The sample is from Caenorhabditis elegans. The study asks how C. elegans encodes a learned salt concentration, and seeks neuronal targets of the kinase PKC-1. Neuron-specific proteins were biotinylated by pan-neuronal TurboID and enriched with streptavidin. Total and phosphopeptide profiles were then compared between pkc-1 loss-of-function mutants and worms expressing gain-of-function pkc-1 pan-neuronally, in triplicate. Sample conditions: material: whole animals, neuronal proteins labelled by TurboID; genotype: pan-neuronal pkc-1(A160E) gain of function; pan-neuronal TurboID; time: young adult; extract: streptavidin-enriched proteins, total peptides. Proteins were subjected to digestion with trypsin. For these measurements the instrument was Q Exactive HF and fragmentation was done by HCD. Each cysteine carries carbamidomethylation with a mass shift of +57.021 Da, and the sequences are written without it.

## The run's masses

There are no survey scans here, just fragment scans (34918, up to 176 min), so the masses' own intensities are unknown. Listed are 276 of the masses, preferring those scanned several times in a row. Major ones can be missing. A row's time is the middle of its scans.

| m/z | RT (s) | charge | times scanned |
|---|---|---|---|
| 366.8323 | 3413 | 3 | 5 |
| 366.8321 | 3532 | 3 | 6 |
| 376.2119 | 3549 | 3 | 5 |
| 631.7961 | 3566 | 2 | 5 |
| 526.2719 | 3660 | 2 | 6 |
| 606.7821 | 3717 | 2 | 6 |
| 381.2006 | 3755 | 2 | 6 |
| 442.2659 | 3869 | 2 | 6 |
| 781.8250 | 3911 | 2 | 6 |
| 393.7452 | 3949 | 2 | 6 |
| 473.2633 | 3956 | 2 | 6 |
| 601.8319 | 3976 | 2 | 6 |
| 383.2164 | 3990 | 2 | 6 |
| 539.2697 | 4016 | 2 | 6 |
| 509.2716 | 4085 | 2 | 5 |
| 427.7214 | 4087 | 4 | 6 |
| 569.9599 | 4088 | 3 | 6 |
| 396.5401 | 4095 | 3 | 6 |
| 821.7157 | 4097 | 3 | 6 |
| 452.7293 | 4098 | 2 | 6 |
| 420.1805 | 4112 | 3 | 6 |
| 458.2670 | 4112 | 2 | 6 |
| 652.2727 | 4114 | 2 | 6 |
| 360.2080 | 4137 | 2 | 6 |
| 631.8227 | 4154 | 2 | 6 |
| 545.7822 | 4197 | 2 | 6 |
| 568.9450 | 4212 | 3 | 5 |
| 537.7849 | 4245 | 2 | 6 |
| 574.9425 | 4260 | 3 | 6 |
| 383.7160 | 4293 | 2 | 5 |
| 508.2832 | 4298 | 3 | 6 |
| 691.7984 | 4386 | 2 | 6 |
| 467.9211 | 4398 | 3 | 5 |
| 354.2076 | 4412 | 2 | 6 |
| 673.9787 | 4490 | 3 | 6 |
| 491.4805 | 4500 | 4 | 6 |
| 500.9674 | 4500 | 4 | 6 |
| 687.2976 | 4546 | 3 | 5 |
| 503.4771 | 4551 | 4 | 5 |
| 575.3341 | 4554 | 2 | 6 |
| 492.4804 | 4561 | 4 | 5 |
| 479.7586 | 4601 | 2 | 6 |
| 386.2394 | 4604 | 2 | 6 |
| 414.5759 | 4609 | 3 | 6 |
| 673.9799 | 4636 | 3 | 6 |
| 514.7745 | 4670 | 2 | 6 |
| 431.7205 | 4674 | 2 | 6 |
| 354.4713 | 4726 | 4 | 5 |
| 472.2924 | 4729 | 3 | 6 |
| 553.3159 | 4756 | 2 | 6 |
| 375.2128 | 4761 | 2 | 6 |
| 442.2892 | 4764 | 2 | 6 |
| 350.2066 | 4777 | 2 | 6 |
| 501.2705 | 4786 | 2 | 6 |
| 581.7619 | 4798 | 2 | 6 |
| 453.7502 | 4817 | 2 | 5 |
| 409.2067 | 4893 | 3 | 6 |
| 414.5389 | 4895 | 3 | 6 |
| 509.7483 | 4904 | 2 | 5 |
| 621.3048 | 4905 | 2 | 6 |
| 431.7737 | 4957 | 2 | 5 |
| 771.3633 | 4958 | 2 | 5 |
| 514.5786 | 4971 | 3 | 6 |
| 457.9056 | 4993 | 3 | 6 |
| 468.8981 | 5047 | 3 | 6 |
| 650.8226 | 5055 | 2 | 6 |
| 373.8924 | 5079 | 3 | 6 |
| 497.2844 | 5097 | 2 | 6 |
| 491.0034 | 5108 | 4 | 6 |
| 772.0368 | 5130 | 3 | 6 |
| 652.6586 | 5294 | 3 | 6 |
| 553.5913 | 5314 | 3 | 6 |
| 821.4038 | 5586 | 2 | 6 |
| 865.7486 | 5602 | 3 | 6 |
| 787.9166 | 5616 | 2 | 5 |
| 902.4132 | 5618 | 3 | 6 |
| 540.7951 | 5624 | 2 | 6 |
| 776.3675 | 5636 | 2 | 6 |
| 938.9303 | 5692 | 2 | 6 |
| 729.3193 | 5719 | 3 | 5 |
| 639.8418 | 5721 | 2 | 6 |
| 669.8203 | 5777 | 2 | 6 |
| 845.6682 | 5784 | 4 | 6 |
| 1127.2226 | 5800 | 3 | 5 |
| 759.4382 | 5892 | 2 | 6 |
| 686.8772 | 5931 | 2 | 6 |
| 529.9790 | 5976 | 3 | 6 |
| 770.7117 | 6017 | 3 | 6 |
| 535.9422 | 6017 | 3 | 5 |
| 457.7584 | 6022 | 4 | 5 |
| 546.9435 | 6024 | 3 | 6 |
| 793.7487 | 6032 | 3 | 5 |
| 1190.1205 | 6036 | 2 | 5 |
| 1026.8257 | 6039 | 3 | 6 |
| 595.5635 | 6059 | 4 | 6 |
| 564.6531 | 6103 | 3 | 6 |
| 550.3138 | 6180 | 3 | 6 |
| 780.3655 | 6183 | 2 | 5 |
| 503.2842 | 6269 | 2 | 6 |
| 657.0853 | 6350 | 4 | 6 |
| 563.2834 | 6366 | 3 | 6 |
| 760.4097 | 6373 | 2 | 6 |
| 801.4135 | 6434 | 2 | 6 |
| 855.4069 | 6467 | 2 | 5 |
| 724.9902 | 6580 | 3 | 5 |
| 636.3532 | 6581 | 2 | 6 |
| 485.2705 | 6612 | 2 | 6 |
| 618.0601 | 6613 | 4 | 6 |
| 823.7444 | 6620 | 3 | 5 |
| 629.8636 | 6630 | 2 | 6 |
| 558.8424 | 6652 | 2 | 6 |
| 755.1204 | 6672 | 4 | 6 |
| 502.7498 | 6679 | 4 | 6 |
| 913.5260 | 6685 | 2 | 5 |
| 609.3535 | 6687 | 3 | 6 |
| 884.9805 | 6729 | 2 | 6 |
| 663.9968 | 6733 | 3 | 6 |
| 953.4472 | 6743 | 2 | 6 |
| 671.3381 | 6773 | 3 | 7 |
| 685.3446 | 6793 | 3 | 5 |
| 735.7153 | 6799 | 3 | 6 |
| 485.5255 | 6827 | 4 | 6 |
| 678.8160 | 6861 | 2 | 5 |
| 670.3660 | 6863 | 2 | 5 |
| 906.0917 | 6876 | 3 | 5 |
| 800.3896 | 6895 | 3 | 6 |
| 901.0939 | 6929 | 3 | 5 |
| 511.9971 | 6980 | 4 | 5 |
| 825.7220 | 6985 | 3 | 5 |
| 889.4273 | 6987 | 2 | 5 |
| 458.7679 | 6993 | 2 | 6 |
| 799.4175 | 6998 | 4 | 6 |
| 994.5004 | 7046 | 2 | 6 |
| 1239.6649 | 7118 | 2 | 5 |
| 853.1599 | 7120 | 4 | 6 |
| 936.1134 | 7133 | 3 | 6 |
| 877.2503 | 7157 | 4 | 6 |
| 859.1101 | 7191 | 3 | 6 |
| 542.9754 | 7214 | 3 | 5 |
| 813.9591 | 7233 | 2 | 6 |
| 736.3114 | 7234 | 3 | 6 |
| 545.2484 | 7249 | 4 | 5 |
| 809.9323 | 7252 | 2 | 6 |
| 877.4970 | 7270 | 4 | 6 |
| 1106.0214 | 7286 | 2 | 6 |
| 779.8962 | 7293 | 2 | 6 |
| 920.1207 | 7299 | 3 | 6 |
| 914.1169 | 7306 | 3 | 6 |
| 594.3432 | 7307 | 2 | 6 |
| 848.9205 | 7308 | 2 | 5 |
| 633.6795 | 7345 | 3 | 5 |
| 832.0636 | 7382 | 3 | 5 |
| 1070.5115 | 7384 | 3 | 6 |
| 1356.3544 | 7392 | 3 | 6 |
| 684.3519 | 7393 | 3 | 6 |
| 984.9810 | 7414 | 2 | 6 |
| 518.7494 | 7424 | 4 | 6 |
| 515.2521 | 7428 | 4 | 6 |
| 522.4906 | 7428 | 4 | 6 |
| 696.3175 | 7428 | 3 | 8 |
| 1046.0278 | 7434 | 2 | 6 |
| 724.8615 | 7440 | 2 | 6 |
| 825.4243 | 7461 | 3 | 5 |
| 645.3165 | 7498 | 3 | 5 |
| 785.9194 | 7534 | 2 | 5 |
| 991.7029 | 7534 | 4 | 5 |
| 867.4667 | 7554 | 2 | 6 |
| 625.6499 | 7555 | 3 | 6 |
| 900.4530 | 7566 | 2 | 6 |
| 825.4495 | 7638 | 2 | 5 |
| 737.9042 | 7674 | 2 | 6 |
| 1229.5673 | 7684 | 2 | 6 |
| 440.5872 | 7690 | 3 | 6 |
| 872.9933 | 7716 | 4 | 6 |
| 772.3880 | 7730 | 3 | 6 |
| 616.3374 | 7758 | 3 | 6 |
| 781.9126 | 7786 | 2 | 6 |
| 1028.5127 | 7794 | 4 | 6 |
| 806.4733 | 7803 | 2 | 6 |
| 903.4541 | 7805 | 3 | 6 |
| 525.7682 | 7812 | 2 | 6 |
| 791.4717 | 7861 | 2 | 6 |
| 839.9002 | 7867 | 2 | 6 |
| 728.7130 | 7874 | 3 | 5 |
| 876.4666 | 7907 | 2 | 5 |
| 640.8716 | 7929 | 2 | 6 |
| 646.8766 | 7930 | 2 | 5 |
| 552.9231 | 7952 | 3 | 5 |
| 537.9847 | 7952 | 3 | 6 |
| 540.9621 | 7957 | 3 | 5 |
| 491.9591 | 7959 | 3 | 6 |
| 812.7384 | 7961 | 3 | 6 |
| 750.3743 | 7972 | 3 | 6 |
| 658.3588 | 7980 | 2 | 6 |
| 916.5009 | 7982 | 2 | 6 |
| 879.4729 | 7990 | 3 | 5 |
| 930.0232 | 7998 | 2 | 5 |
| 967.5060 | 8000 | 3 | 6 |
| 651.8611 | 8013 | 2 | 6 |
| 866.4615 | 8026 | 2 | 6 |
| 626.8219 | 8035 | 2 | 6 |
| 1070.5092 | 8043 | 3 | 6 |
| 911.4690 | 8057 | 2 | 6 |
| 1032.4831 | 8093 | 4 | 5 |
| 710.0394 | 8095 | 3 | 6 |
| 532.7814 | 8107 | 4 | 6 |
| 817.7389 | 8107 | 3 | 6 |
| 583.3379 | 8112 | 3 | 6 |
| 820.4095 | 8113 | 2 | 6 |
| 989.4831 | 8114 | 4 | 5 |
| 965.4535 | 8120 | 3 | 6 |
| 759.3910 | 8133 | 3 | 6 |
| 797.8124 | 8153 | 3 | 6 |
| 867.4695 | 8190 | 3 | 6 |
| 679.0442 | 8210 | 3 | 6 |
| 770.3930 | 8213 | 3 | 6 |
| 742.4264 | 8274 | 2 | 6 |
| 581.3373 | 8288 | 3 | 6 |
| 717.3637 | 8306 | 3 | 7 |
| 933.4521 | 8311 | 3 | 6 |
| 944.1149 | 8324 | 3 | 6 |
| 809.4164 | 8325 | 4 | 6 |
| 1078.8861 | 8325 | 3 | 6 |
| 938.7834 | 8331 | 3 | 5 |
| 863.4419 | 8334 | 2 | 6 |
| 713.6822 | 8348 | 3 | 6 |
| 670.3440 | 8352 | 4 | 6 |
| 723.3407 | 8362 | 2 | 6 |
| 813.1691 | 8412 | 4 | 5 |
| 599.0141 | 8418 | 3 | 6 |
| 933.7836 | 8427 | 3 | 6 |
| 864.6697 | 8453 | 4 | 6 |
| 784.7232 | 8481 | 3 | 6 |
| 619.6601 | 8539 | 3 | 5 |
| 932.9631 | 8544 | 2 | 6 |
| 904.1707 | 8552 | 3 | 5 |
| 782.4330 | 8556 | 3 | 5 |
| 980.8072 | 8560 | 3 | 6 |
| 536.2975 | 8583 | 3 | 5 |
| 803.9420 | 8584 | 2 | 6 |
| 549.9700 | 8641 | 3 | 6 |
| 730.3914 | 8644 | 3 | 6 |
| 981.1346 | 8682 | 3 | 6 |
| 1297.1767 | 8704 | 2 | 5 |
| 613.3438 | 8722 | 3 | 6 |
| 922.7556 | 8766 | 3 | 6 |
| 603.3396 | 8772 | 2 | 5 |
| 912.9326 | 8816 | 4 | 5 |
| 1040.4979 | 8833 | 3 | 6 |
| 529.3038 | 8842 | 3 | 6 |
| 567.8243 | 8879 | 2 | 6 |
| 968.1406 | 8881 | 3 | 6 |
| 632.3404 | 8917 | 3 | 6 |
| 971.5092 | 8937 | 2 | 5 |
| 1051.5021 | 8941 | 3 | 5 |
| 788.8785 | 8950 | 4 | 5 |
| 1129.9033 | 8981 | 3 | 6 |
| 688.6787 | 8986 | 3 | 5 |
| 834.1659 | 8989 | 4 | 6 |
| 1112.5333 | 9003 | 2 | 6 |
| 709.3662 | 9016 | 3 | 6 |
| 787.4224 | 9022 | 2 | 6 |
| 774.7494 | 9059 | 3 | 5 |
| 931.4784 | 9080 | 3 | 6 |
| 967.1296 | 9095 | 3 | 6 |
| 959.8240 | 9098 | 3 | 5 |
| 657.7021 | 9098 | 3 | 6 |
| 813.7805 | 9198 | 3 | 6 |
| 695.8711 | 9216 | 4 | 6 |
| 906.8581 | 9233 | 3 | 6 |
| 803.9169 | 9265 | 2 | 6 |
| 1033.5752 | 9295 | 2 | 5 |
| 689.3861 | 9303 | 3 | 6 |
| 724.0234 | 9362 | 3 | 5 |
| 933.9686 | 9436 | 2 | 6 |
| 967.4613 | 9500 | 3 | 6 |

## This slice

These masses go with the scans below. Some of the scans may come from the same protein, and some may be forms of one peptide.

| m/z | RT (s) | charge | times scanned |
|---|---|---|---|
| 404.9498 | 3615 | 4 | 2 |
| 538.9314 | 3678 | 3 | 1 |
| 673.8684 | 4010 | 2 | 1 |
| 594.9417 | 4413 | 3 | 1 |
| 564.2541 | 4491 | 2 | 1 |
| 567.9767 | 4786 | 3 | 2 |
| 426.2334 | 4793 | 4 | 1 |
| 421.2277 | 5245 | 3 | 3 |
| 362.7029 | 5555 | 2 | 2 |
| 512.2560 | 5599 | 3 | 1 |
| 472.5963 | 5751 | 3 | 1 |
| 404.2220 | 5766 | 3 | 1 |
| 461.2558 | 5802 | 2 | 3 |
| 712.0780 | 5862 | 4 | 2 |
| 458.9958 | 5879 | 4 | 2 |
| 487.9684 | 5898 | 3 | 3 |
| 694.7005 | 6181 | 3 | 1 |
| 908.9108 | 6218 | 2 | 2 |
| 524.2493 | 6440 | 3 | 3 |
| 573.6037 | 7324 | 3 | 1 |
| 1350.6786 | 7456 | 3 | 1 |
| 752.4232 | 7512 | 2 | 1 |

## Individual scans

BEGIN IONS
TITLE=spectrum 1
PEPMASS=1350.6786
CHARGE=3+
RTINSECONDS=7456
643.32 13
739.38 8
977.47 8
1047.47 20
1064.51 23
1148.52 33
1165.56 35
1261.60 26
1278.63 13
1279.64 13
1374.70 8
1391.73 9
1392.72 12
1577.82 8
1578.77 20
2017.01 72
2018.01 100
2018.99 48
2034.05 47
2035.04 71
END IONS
Likeliest peptide: unidentified

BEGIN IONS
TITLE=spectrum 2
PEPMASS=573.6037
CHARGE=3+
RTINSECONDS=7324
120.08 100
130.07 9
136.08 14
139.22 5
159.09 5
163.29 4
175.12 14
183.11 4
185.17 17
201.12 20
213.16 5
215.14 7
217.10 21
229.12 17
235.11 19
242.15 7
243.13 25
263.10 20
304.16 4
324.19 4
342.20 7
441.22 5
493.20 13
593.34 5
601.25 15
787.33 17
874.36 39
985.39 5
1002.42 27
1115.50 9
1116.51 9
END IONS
Likeliest peptide: FDLEVLQSWCHER (prob. 0.99)
Fragment ions: 120.08 -> Imm-F; 874.36 -> y6; 1002.42 -> y7; 243.13 -> int. LE; 201.12 -> int. DL-CO; 263.10 -> b2; 235.11 -> a2; 787.33 -> y5; 229.12 -> int. DL; 185.17 -> int. VL-CO; 601.25 -> y4; 175.12 -> y1; 493.20 -> y7-NH3^2; 1116.51 -> y8 iso1; 1115.50 -> y8; 215.14 -> int. LE-CO; 242.15 -> int. LQ; 342.20 -> int. LEV; 213.16 -> int. VL; 985.39 -> y7-NH3; 159.09 -> Imm-W; 441.22 -> y3; 324.19 -> int. LEV-H2O; 304.16 -> y2

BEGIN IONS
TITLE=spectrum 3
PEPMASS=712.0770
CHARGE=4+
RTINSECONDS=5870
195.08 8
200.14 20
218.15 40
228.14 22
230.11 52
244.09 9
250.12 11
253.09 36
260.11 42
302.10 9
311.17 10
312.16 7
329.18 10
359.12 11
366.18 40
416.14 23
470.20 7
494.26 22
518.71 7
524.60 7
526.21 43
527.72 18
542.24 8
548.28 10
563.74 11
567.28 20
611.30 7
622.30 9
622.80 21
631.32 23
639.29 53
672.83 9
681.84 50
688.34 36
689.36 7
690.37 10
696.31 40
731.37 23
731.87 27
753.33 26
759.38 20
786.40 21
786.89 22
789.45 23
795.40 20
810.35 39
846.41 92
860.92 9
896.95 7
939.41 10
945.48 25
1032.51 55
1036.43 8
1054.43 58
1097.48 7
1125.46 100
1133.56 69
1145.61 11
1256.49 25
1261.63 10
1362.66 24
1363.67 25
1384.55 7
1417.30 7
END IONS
Likeliest peptide: DHICLGGGEDAMQVTQTSVSAGHFEAK (prob. 0.99)
Fragment ions: 1125.46 -> b11; 846.41 -> y8; 1133.56 -> y11; 1054.43 -> b10; 1032.51 -> y10; 639.29 -> b5; 230.11 -> int. TQ; 681.84 -> y13^2; 526.21 -> b4; 260.11 -> int. MQ; 218.15 -> y2; 366.18 -> b3; 696.31 -> b6; 810.35 -> b8; 253.09 -> b2; 688.34 -> y6; 731.87 -> y14^2 iso1; 753.33 -> b7; 945.48 -> y9; 1256.49 -> b12; 1363.67 -> y13 iso1; 1362.66 -> y13; 731.37 -> y14^2; 631.32 -> y5; 786.89 -> y15-NH3^2; 228.14 -> int. QV; 494.26 -> y4; 786.40 -> y15-H2O^2; 622.80 -> y12-NH3^2; 795.40 -> y15^2; 759.38 -> y7; 567.28 -> y11^2; 200.14 -> y2-H2O; 527.72 -> b10^2; 359.12 -> int. GGED; 1261.63 -> y12; 329.18 -> y3-H2O; 939.41 -> b9; 244.09 -> int. GGE; 622.30 -> y12-H2O^2; 302.10 -> int. GED; 860.92 -> y16^2; 672.83 -> y13-H2O^2; 1036.43 -> b10-H2O; 518.71 -> b10-H2O^2; 470.20 -> b9^2; 611.30 -> a5; 1384.55 -> b13

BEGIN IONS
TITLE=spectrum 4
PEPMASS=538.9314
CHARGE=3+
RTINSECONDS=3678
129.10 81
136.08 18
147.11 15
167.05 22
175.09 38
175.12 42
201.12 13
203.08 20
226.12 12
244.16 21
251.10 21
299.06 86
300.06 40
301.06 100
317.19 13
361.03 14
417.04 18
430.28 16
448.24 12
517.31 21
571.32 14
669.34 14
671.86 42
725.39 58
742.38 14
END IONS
Likeliest peptide: unknown

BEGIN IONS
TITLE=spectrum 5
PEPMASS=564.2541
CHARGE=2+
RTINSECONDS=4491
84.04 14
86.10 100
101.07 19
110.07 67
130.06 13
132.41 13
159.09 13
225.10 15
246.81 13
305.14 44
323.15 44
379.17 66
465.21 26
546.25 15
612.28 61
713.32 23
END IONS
Likeliest peptide: EGDLTFSCAK (prob. 0.90)
Fragment ions: 86.10 -> Imm-L/I; 612.28 -> y5; 465.21 -> y4; 713.32 -> y6; 84.04 -> Imm-E-H2O

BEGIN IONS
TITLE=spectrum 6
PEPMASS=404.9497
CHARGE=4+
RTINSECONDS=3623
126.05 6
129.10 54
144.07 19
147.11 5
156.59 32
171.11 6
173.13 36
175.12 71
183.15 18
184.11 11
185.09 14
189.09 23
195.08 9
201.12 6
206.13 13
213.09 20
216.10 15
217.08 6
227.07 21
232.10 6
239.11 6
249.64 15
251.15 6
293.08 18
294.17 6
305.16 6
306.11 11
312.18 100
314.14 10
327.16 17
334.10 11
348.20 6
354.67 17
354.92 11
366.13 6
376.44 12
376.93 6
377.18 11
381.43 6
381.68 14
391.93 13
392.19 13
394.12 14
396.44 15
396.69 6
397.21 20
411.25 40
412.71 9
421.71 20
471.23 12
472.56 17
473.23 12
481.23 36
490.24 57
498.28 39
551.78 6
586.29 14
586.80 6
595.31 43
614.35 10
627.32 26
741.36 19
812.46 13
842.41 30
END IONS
Likeliest peptide: NPDTPIHTNESVHR (prob. 0.99)
Fragment ions: 312.18 -> y2; 175.12 -> y1; 490.24 -> y8^2; 595.31 -> y10^2; 411.25 -> y3; 498.28 -> y4; 481.23 -> y8-H2O^2; 156.59 -> y2^2; 842.41 -> y7; 627.32 -> y5; 189.09 -> int. DT-CO; 213.09 -> int. PD; 421.71 -> y7^2; 397.21 -> y10^3; 741.36 -> y6; 327.16 -> y8^3; 249.64 -> y4^2; 216.10 -> int. TN; 185.09 -> int. PD-CO; 206.13 -> y3^2; 376.44 -> y13^4; 184.11 -> a2; 314.14 -> int. PDT; 412.71 -> y7-H2O^2; 195.08 -> b2-NH3; 251.15 -> int. IH; 239.11 -> int. HT; 305.16 -> y5-H2O^2; 348.20 -> int. PIH; 217.08 -> int. DT; 294.17 -> y2-H2O

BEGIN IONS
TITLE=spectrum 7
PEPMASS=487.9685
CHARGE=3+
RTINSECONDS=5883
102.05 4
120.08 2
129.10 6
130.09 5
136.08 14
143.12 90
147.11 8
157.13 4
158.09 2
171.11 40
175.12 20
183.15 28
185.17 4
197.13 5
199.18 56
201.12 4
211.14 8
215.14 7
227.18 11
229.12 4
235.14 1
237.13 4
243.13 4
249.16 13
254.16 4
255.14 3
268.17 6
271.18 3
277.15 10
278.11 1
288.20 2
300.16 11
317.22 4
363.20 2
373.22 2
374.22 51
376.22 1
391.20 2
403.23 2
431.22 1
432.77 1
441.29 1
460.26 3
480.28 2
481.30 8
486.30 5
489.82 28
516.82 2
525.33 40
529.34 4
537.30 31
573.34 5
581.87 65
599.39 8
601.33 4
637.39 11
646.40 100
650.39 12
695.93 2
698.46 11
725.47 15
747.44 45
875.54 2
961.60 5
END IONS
Likeliest peptide: AVEIAPRPVAGLLR (prob. 0.99)
Fragment ions: 646.40 -> y12^2; 143.12 -> a2; 581.87 -> y11^2; 199.18 -> int. LL-CO; 525.33 -> y10^2; 171.11 -> b2; 489.82 -> y9^2; 175.12 -> y1; 725.47 -> y7; 227.18 -> int. LL; 300.16 -> b3; 637.39 -> y12-H2O^2; 481.30 -> y9-NH3^2; 215.14 -> int. EI-CO; 268.17 -> int. PVA; 197.13 -> int. PV; 961.60 -> y9-NH3; 229.12 -> int. VE; 201.12 -> int. VE-CO; 254.16 -> int. PR; 529.34 -> y5; 102.05 -> Imm-E; 243.13 -> int. EI; 271.18 -> y2-NH3; 516.82 -> y10-NH3^2; 288.20 -> y2; 158.09 -> y1-NH3; 695.93 -> y13^2; 441.29 -> y8^2; 432.77 -> y8-NH3^2

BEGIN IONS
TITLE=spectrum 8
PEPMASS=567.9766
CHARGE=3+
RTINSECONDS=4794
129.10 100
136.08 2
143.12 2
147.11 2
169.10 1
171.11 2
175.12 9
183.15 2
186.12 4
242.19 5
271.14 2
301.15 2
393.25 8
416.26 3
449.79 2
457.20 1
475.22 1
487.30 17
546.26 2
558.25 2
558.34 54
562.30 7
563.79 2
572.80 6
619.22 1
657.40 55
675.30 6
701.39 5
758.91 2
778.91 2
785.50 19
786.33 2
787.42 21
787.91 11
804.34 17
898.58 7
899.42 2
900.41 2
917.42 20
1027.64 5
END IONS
Likeliest peptide: KGDSSAEELKVAAQLR (prob. 0.99)
Fragment ions: 657.40 -> y6; 558.34 -> y5; 787.42 -> y15^2; 917.42 -> b9; 785.50 -> y7; 804.34 -> b8; 487.30 -> y4; 175.12 -> y1; 393.25 -> y7^2; 898.58 -> y8; 562.30 -> precursor-NH3^3; 675.30 -> b7; 572.80 -> b11^2; 242.19 -> int. LK; 1027.64 -> y9; 701.39 -> y13^2; 186.12 -> b2; 416.26 -> y3; 546.26 -> b6; 449.79 -> y8^2; 301.15 -> b3; 271.14 -> int. AAQ; 758.91 -> y14^2; 899.42 -> b9-H2O; 786.33 -> b8-H2O; 143.12 -> int. VA-CO; 778.91 -> y15-NH3^2; 171.11 -> int. VA; 563.79 -> b11-H2O^2; 169.10 -> b2-NH3; 475.22 -> b5; 457.20 -> b5-H2O

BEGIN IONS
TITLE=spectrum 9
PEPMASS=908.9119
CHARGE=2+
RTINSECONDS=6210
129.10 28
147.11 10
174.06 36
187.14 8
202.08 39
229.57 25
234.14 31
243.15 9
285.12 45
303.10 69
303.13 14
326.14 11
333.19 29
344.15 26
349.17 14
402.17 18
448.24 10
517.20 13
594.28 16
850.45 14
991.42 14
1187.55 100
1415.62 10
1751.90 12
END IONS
Likeliest peptide: [Acetyl]-MEVDLPVHNEYDASR (prob. 0.99)
Fragment ions: 1187.55 -> y10; 303.10 -> b2; 174.06 -> b1; 333.19 -> y3; 344.15 -> int. EVD; 402.17 -> b3; 594.28 -> y10^2; 991.42 -> y8; 517.20 -> b4; 326.14 -> int. EVD-H2O

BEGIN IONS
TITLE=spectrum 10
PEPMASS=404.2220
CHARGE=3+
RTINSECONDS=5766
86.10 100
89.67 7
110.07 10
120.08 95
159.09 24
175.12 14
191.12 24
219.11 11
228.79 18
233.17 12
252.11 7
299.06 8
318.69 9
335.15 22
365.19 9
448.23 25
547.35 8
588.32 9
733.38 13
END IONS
Likeliest peptide: INHIWVLCR (prob. 0.99)
Fragment ions: 86.10 -> Imm-L/I; 448.23 -> y3; 159.09 -> Imm-W; 335.15 -> y2; 175.12 -> y1; 733.38 -> y5; 110.07 -> Imm-H; 365.19 -> b3; 252.11 -> int. NH

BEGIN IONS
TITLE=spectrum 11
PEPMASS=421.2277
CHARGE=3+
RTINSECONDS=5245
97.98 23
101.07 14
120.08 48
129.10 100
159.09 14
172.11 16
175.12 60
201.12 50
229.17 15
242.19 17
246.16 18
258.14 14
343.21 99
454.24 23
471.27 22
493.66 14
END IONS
Likeliest peptide: IKTWFDQPAR (prob. 0.98)
Fragment ions: 343.21 -> y3; 175.12 -> y1; 120.08 -> Imm-F; 454.24 -> y4-NH3; 471.27 -> y4; 246.16 -> y2; 242.19 -> b2; 172.11 -> y3^2; 159.09 -> Imm-W; 101.07 -> Imm-Q

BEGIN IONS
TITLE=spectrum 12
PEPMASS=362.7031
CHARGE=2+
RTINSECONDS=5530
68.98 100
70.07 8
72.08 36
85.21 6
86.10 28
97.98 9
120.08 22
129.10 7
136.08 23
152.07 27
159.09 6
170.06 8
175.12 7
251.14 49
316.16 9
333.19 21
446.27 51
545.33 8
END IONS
Likeliest peptide: no peptide assigned

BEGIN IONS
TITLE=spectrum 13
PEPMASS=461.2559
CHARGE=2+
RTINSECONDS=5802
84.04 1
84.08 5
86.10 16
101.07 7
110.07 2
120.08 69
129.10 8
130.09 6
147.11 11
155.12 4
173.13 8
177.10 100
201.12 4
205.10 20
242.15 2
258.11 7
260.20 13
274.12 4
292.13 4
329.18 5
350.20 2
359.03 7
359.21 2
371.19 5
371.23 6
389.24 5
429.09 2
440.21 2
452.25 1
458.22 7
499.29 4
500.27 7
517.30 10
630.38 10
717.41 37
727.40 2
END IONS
Likeliest peptide: GFSLQELK (prob. 0.99)
Fragment ions: 177.10 -> a2; 120.08 -> Imm-F; 717.41 -> y6; 205.10 -> b2; 86.10 -> Imm-L/I; 260.20 -> y2; 147.11 -> y1; 517.30 -> y4; 630.38 -> y5; 173.13 -> int. SL-CO; 129.10 -> y1-H2O; 458.22 -> int. SLQE; 101.07 -> Imm-Q; 258.11 -> int. QE; 500.27 -> y4-NH3; 371.23 -> y3-H2O; 130.09 -> y1-NH3; 329.18 -> int. SLQ; 389.24 -> y3; 84.08 -> Imm-K-NH3; 201.12 -> int. SL; 274.12 -> b3-H2O; 499.29 -> y4-H2O; 292.13 -> b3; 242.15 -> int. LQ; 359.21 -> y6^2; 350.20 -> y6-H2O^2; 84.04 -> Imm-E-H2O; 452.25 -> precursor-H2O^2

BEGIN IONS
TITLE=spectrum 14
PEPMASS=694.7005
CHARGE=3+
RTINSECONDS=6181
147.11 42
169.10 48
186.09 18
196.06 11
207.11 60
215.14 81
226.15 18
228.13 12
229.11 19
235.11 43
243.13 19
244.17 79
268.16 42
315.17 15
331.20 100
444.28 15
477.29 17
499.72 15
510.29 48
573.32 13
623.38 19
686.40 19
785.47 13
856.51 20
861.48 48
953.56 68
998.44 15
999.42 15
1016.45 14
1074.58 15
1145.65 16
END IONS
Likeliest peptide: YAVDNHTQSIPAVLEIPSK (prob. 0.98)
Fragment ions: 331.20 -> y3; 215.14 -> int. LE-CO; 953.56 -> y9; 207.11 -> a2; 169.10 -> int. PA; 510.29 -> int. PAVLE; 235.11 -> b2; 268.16 -> int. PAV; 147.11 -> y1; 856.51 -> y8; 623.38 -> int. PAVLEI; 686.40 -> y6; 243.13 -> int. LE; 477.29 -> y9^2; 444.28 -> y4; 998.44 -> b9-H2O; 999.42 -> b9-NH3; 499.72 -> b9-H2O^2; 1016.45 -> b9; 785.47 -> y7; 573.32 -> y5

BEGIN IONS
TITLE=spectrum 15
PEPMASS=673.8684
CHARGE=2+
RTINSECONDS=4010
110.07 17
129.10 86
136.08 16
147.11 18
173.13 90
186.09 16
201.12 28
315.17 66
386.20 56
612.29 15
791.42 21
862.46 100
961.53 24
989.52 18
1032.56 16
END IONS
Likeliest peptide: SLNAVATNTTVQK (prob. 0.99)
Fragment ions: 862.46 -> y8; 173.13 -> a2; 129.10 -> y1-H2O; 315.17 -> b3; 386.20 -> b4; 201.12 -> b2; 961.53 -> y9; 791.42 -> y7; 147.11 -> y1; 186.09 -> int. NA; 1032.56 -> y10

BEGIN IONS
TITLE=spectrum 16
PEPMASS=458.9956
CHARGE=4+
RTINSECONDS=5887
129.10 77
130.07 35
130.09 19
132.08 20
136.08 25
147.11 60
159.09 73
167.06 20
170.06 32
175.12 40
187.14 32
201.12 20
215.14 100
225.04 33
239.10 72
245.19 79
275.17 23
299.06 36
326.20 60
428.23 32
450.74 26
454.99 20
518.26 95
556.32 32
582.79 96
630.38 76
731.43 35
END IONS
Likeliest peptide: no reliable match

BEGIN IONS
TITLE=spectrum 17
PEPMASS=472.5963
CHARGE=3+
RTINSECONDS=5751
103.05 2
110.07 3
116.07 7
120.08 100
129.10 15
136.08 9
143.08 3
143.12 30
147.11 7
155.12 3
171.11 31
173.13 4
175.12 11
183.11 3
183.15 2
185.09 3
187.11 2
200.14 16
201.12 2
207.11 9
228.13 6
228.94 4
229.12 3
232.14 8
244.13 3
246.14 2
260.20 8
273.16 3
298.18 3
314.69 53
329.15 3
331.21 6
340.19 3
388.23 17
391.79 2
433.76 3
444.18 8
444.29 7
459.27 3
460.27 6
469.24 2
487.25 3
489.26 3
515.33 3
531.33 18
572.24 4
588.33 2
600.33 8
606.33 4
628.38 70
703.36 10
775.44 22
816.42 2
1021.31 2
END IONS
Likeliest peptide: DKTAALLDVNDLK (prob. 0.90)
Fragment ions: 129.10 -> y1-H2O; 703.36 -> y6; 260.20 -> y2; 600.33 -> b6; 147.11 -> y1; 244.13 -> b2; 487.25 -> b5; 489.26 -> y4; 588.33 -> y5; 469.24 -> b5-H2O

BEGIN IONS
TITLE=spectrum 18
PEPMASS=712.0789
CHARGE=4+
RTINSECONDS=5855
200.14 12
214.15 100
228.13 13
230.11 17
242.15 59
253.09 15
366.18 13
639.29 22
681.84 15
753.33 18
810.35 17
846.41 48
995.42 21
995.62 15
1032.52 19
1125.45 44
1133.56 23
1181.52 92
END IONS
The same precursor as scan 3 and at about the same time. Shared peaks include that scan's b5, b7, b8, b11, y8, y10, y11 and y13^2.
Likeliest peptide: DHICLGGGEDAMQVTQTSVSAGHFEAK (prob. 0.90)
Fragment ions: 846.41 -> y8; 1125.45 -> b11; 1133.56 -> y11; 639.29 -> b5; 1032.52 -> y10; 753.33 -> b7; 810.35 -> b8; 230.11 -> int. TQ; 681.84 -> y13^2; 253.09 -> b2; 228.13 -> int. QV; 366.18 -> b3; 200.14 -> y2-H2O

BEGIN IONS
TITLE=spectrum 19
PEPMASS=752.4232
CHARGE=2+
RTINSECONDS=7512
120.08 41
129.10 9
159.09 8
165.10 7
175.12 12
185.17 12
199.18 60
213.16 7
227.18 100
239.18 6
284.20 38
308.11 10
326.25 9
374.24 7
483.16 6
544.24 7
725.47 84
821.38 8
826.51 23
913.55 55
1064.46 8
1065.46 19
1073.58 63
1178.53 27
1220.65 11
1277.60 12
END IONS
Likeliest peptide: LGLFCSTPGIALVR (prob. 0.90)
Fragment ions: 725.47 -> y7; 1073.58 -> y10; 913.55 -> y9; 120.08 -> Imm-F; 284.20 -> b3; 826.51 -> y8; 175.12 -> y1; 185.17 -> int. LV-CO; 1220.65 -> y11; 308.11 -> int. FC; 213.16 -> int. LV

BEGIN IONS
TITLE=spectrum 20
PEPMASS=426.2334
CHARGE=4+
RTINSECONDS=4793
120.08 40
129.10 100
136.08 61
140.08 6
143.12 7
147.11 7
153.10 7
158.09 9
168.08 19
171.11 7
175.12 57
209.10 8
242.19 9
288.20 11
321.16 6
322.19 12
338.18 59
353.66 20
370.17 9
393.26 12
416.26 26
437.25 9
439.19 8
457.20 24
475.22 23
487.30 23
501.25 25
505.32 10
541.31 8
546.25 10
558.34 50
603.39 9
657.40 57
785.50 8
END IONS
Same neutral mass as scan 8, at another charge and at about the same time. The peaks in common include that scan's b6, y1, y3, y4, y5, y6, y7 and y7^2.
Likeliest peptide: KGDSSAEELKVAAQLR (prob. 0.99)
Fragment ions: 175.12 -> y1; 657.40 -> y6; 558.34 -> y5; 416.26 -> y3; 457.20 -> b5-H2O; 487.30 -> y4; 475.22 -> b5; 393.26 -> y7^2; 288.20 -> y2; 505.32 -> y9-H2O^2; 546.25 -> b6; 242.19 -> int. LK; 158.09 -> y1-NH3; 370.17 -> b4-H2O; 785.50 -> y7; 541.31 -> y5-NH3; 171.11 -> int. VA; 143.12 -> int. VA-CO

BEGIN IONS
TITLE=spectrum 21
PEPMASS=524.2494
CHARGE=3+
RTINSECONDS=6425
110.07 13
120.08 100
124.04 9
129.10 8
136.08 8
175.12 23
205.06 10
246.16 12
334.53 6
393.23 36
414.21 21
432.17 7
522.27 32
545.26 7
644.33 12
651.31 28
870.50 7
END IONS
Likeliest peptide: IYHMVFEEEFAR (prob. 0.99)
Fragment ions: 120.08 -> Imm-F; 393.23 -> y3; 522.27 -> y4; 651.31 -> y5; 175.12 -> y1; 414.21 -> b3; 110.07 -> Imm-H; 246.16 -> y2; 644.33 -> b5; 136.08 -> Imm-Y; 545.26 -> b4

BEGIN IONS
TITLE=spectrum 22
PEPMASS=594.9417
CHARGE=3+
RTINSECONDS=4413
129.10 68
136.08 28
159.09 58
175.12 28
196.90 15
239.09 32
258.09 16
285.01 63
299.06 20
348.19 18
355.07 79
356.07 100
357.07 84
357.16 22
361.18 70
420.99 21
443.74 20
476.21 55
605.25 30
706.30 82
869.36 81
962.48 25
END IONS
Likeliest peptide: DKKPCVWYTEN[Deamidated]GER (prob. 0.90)
Fragment ions: 706.30 -> y6; 869.36 -> y7; 361.18 -> y3; 159.09 -> Imm-W; 476.21 -> y4; 605.25 -> y5; 175.12 -> y1; 136.08 -> Imm-Y; 357.16 -> int. PCV; 258.09 -> int. PC

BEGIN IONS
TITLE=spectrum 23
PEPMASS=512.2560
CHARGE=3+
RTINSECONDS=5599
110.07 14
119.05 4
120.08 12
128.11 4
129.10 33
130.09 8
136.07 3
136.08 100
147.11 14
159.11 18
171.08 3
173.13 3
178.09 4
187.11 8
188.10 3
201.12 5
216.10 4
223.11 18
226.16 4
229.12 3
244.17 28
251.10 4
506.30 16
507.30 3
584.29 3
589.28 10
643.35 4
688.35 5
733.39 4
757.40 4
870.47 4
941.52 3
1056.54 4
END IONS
Likeliest peptide: YSVEDALNHPYVK (prob. 0.99)
Fragment ions: 136.08 -> Imm-Y; 129.10 -> y1-H2O; 159.11 -> int. SV-CO; 223.11 -> a2; 506.30 -> y4; 110.07 -> Imm-H; 147.11 -> y1; 130.09 -> y1-NH3; 187.11 -> int. SV; 201.12 -> int. VE-CO; 870.47 -> y7; 757.40 -> y6; 251.10 -> b2; 1056.54 -> y9; 643.35 -> y5; 229.12 -> int. VE; 941.52 -> y8; 584.29 -> y10-H2O^2

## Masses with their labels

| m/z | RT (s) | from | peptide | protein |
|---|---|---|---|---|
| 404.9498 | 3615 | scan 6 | NPDTPIHTNESVHR | eif-3.I |
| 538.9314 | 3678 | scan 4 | unknown | - |
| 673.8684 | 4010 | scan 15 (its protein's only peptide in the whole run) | SLNAVATNTTVQK | cdc-37 (rests on one peptide) |
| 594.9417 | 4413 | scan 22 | DKKPCVWYTEN[Deamidated]GER | eif-3.I |
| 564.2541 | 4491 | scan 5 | EGDLTFSCAK | eif-3.I |
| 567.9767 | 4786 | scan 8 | KGDSSAEELKVAAQLR | rpl-13 |
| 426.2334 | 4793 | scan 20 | KGDSSAEELKVAAQLR | rpl-13 |
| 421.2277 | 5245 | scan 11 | IKTWFDQPAR | rpl-13 |
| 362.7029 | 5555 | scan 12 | unknown | - |
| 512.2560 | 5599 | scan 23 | YSVEDALNHPYVK | kgb-1 |
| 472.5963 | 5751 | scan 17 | DKTAALLDVNDLK | eif-3.I |
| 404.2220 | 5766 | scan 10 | INHIWVLCR | tin-44 |
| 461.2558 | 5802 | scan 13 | GFSLQELK | rpl-13 |
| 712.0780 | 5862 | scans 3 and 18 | DHICLGGGEDAMQVTQTSVSAGHFEAK | eif-3.I |
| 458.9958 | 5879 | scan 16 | unknown | - |
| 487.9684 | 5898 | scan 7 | AVEIAPRPVAGLLR | rpl-13 |
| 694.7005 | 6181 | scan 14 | YAVDNHTQSIPAVLEIPSK | vha-9 |
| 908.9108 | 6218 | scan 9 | [Acetyl]-MEVDLPVHNEYDASR | kgb-1 |
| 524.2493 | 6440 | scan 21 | IYHMVFEEEFAR | eif-3.I |
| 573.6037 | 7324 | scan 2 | FDLEVLQSWCHER | tin-44 |
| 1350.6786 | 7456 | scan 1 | unknown | - |
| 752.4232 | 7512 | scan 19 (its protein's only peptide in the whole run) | LGLFCSTPGIALVR | ech-2 (rests on one peptide) |

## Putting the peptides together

- Scans 2 and 10: 2 peptides of Probable mitochondrial import inner membrane translocase subunit tin-44 (tin-44, O02161). These scans cover residues 306-318 and 392-400 of its 425 residues.
- Scans 3, 5, 6, 17, 18, 21 and 22: 6 peptides of Eukaryotic translation initiation factor 3 subunit I (eif-3.I, Q965S8). These scans cover residues 21-44, 177-190, 211-223 and 244-282 of its 327 residues.
- Scans 7, 8, 11, 13 and 20: 4 peptides of Large ribosomal subunit protein eL13 (rpl-13, P91128). These scans cover residues 22-31, 43-56, 75-82 and 136-151 of its 207 residues.
- Scans 9 and 23: 2 peptides of GLH-binding kinase 1 (kgb-1, O44408). These scans cover residues 1-15 and 327-339 of its 390 residues.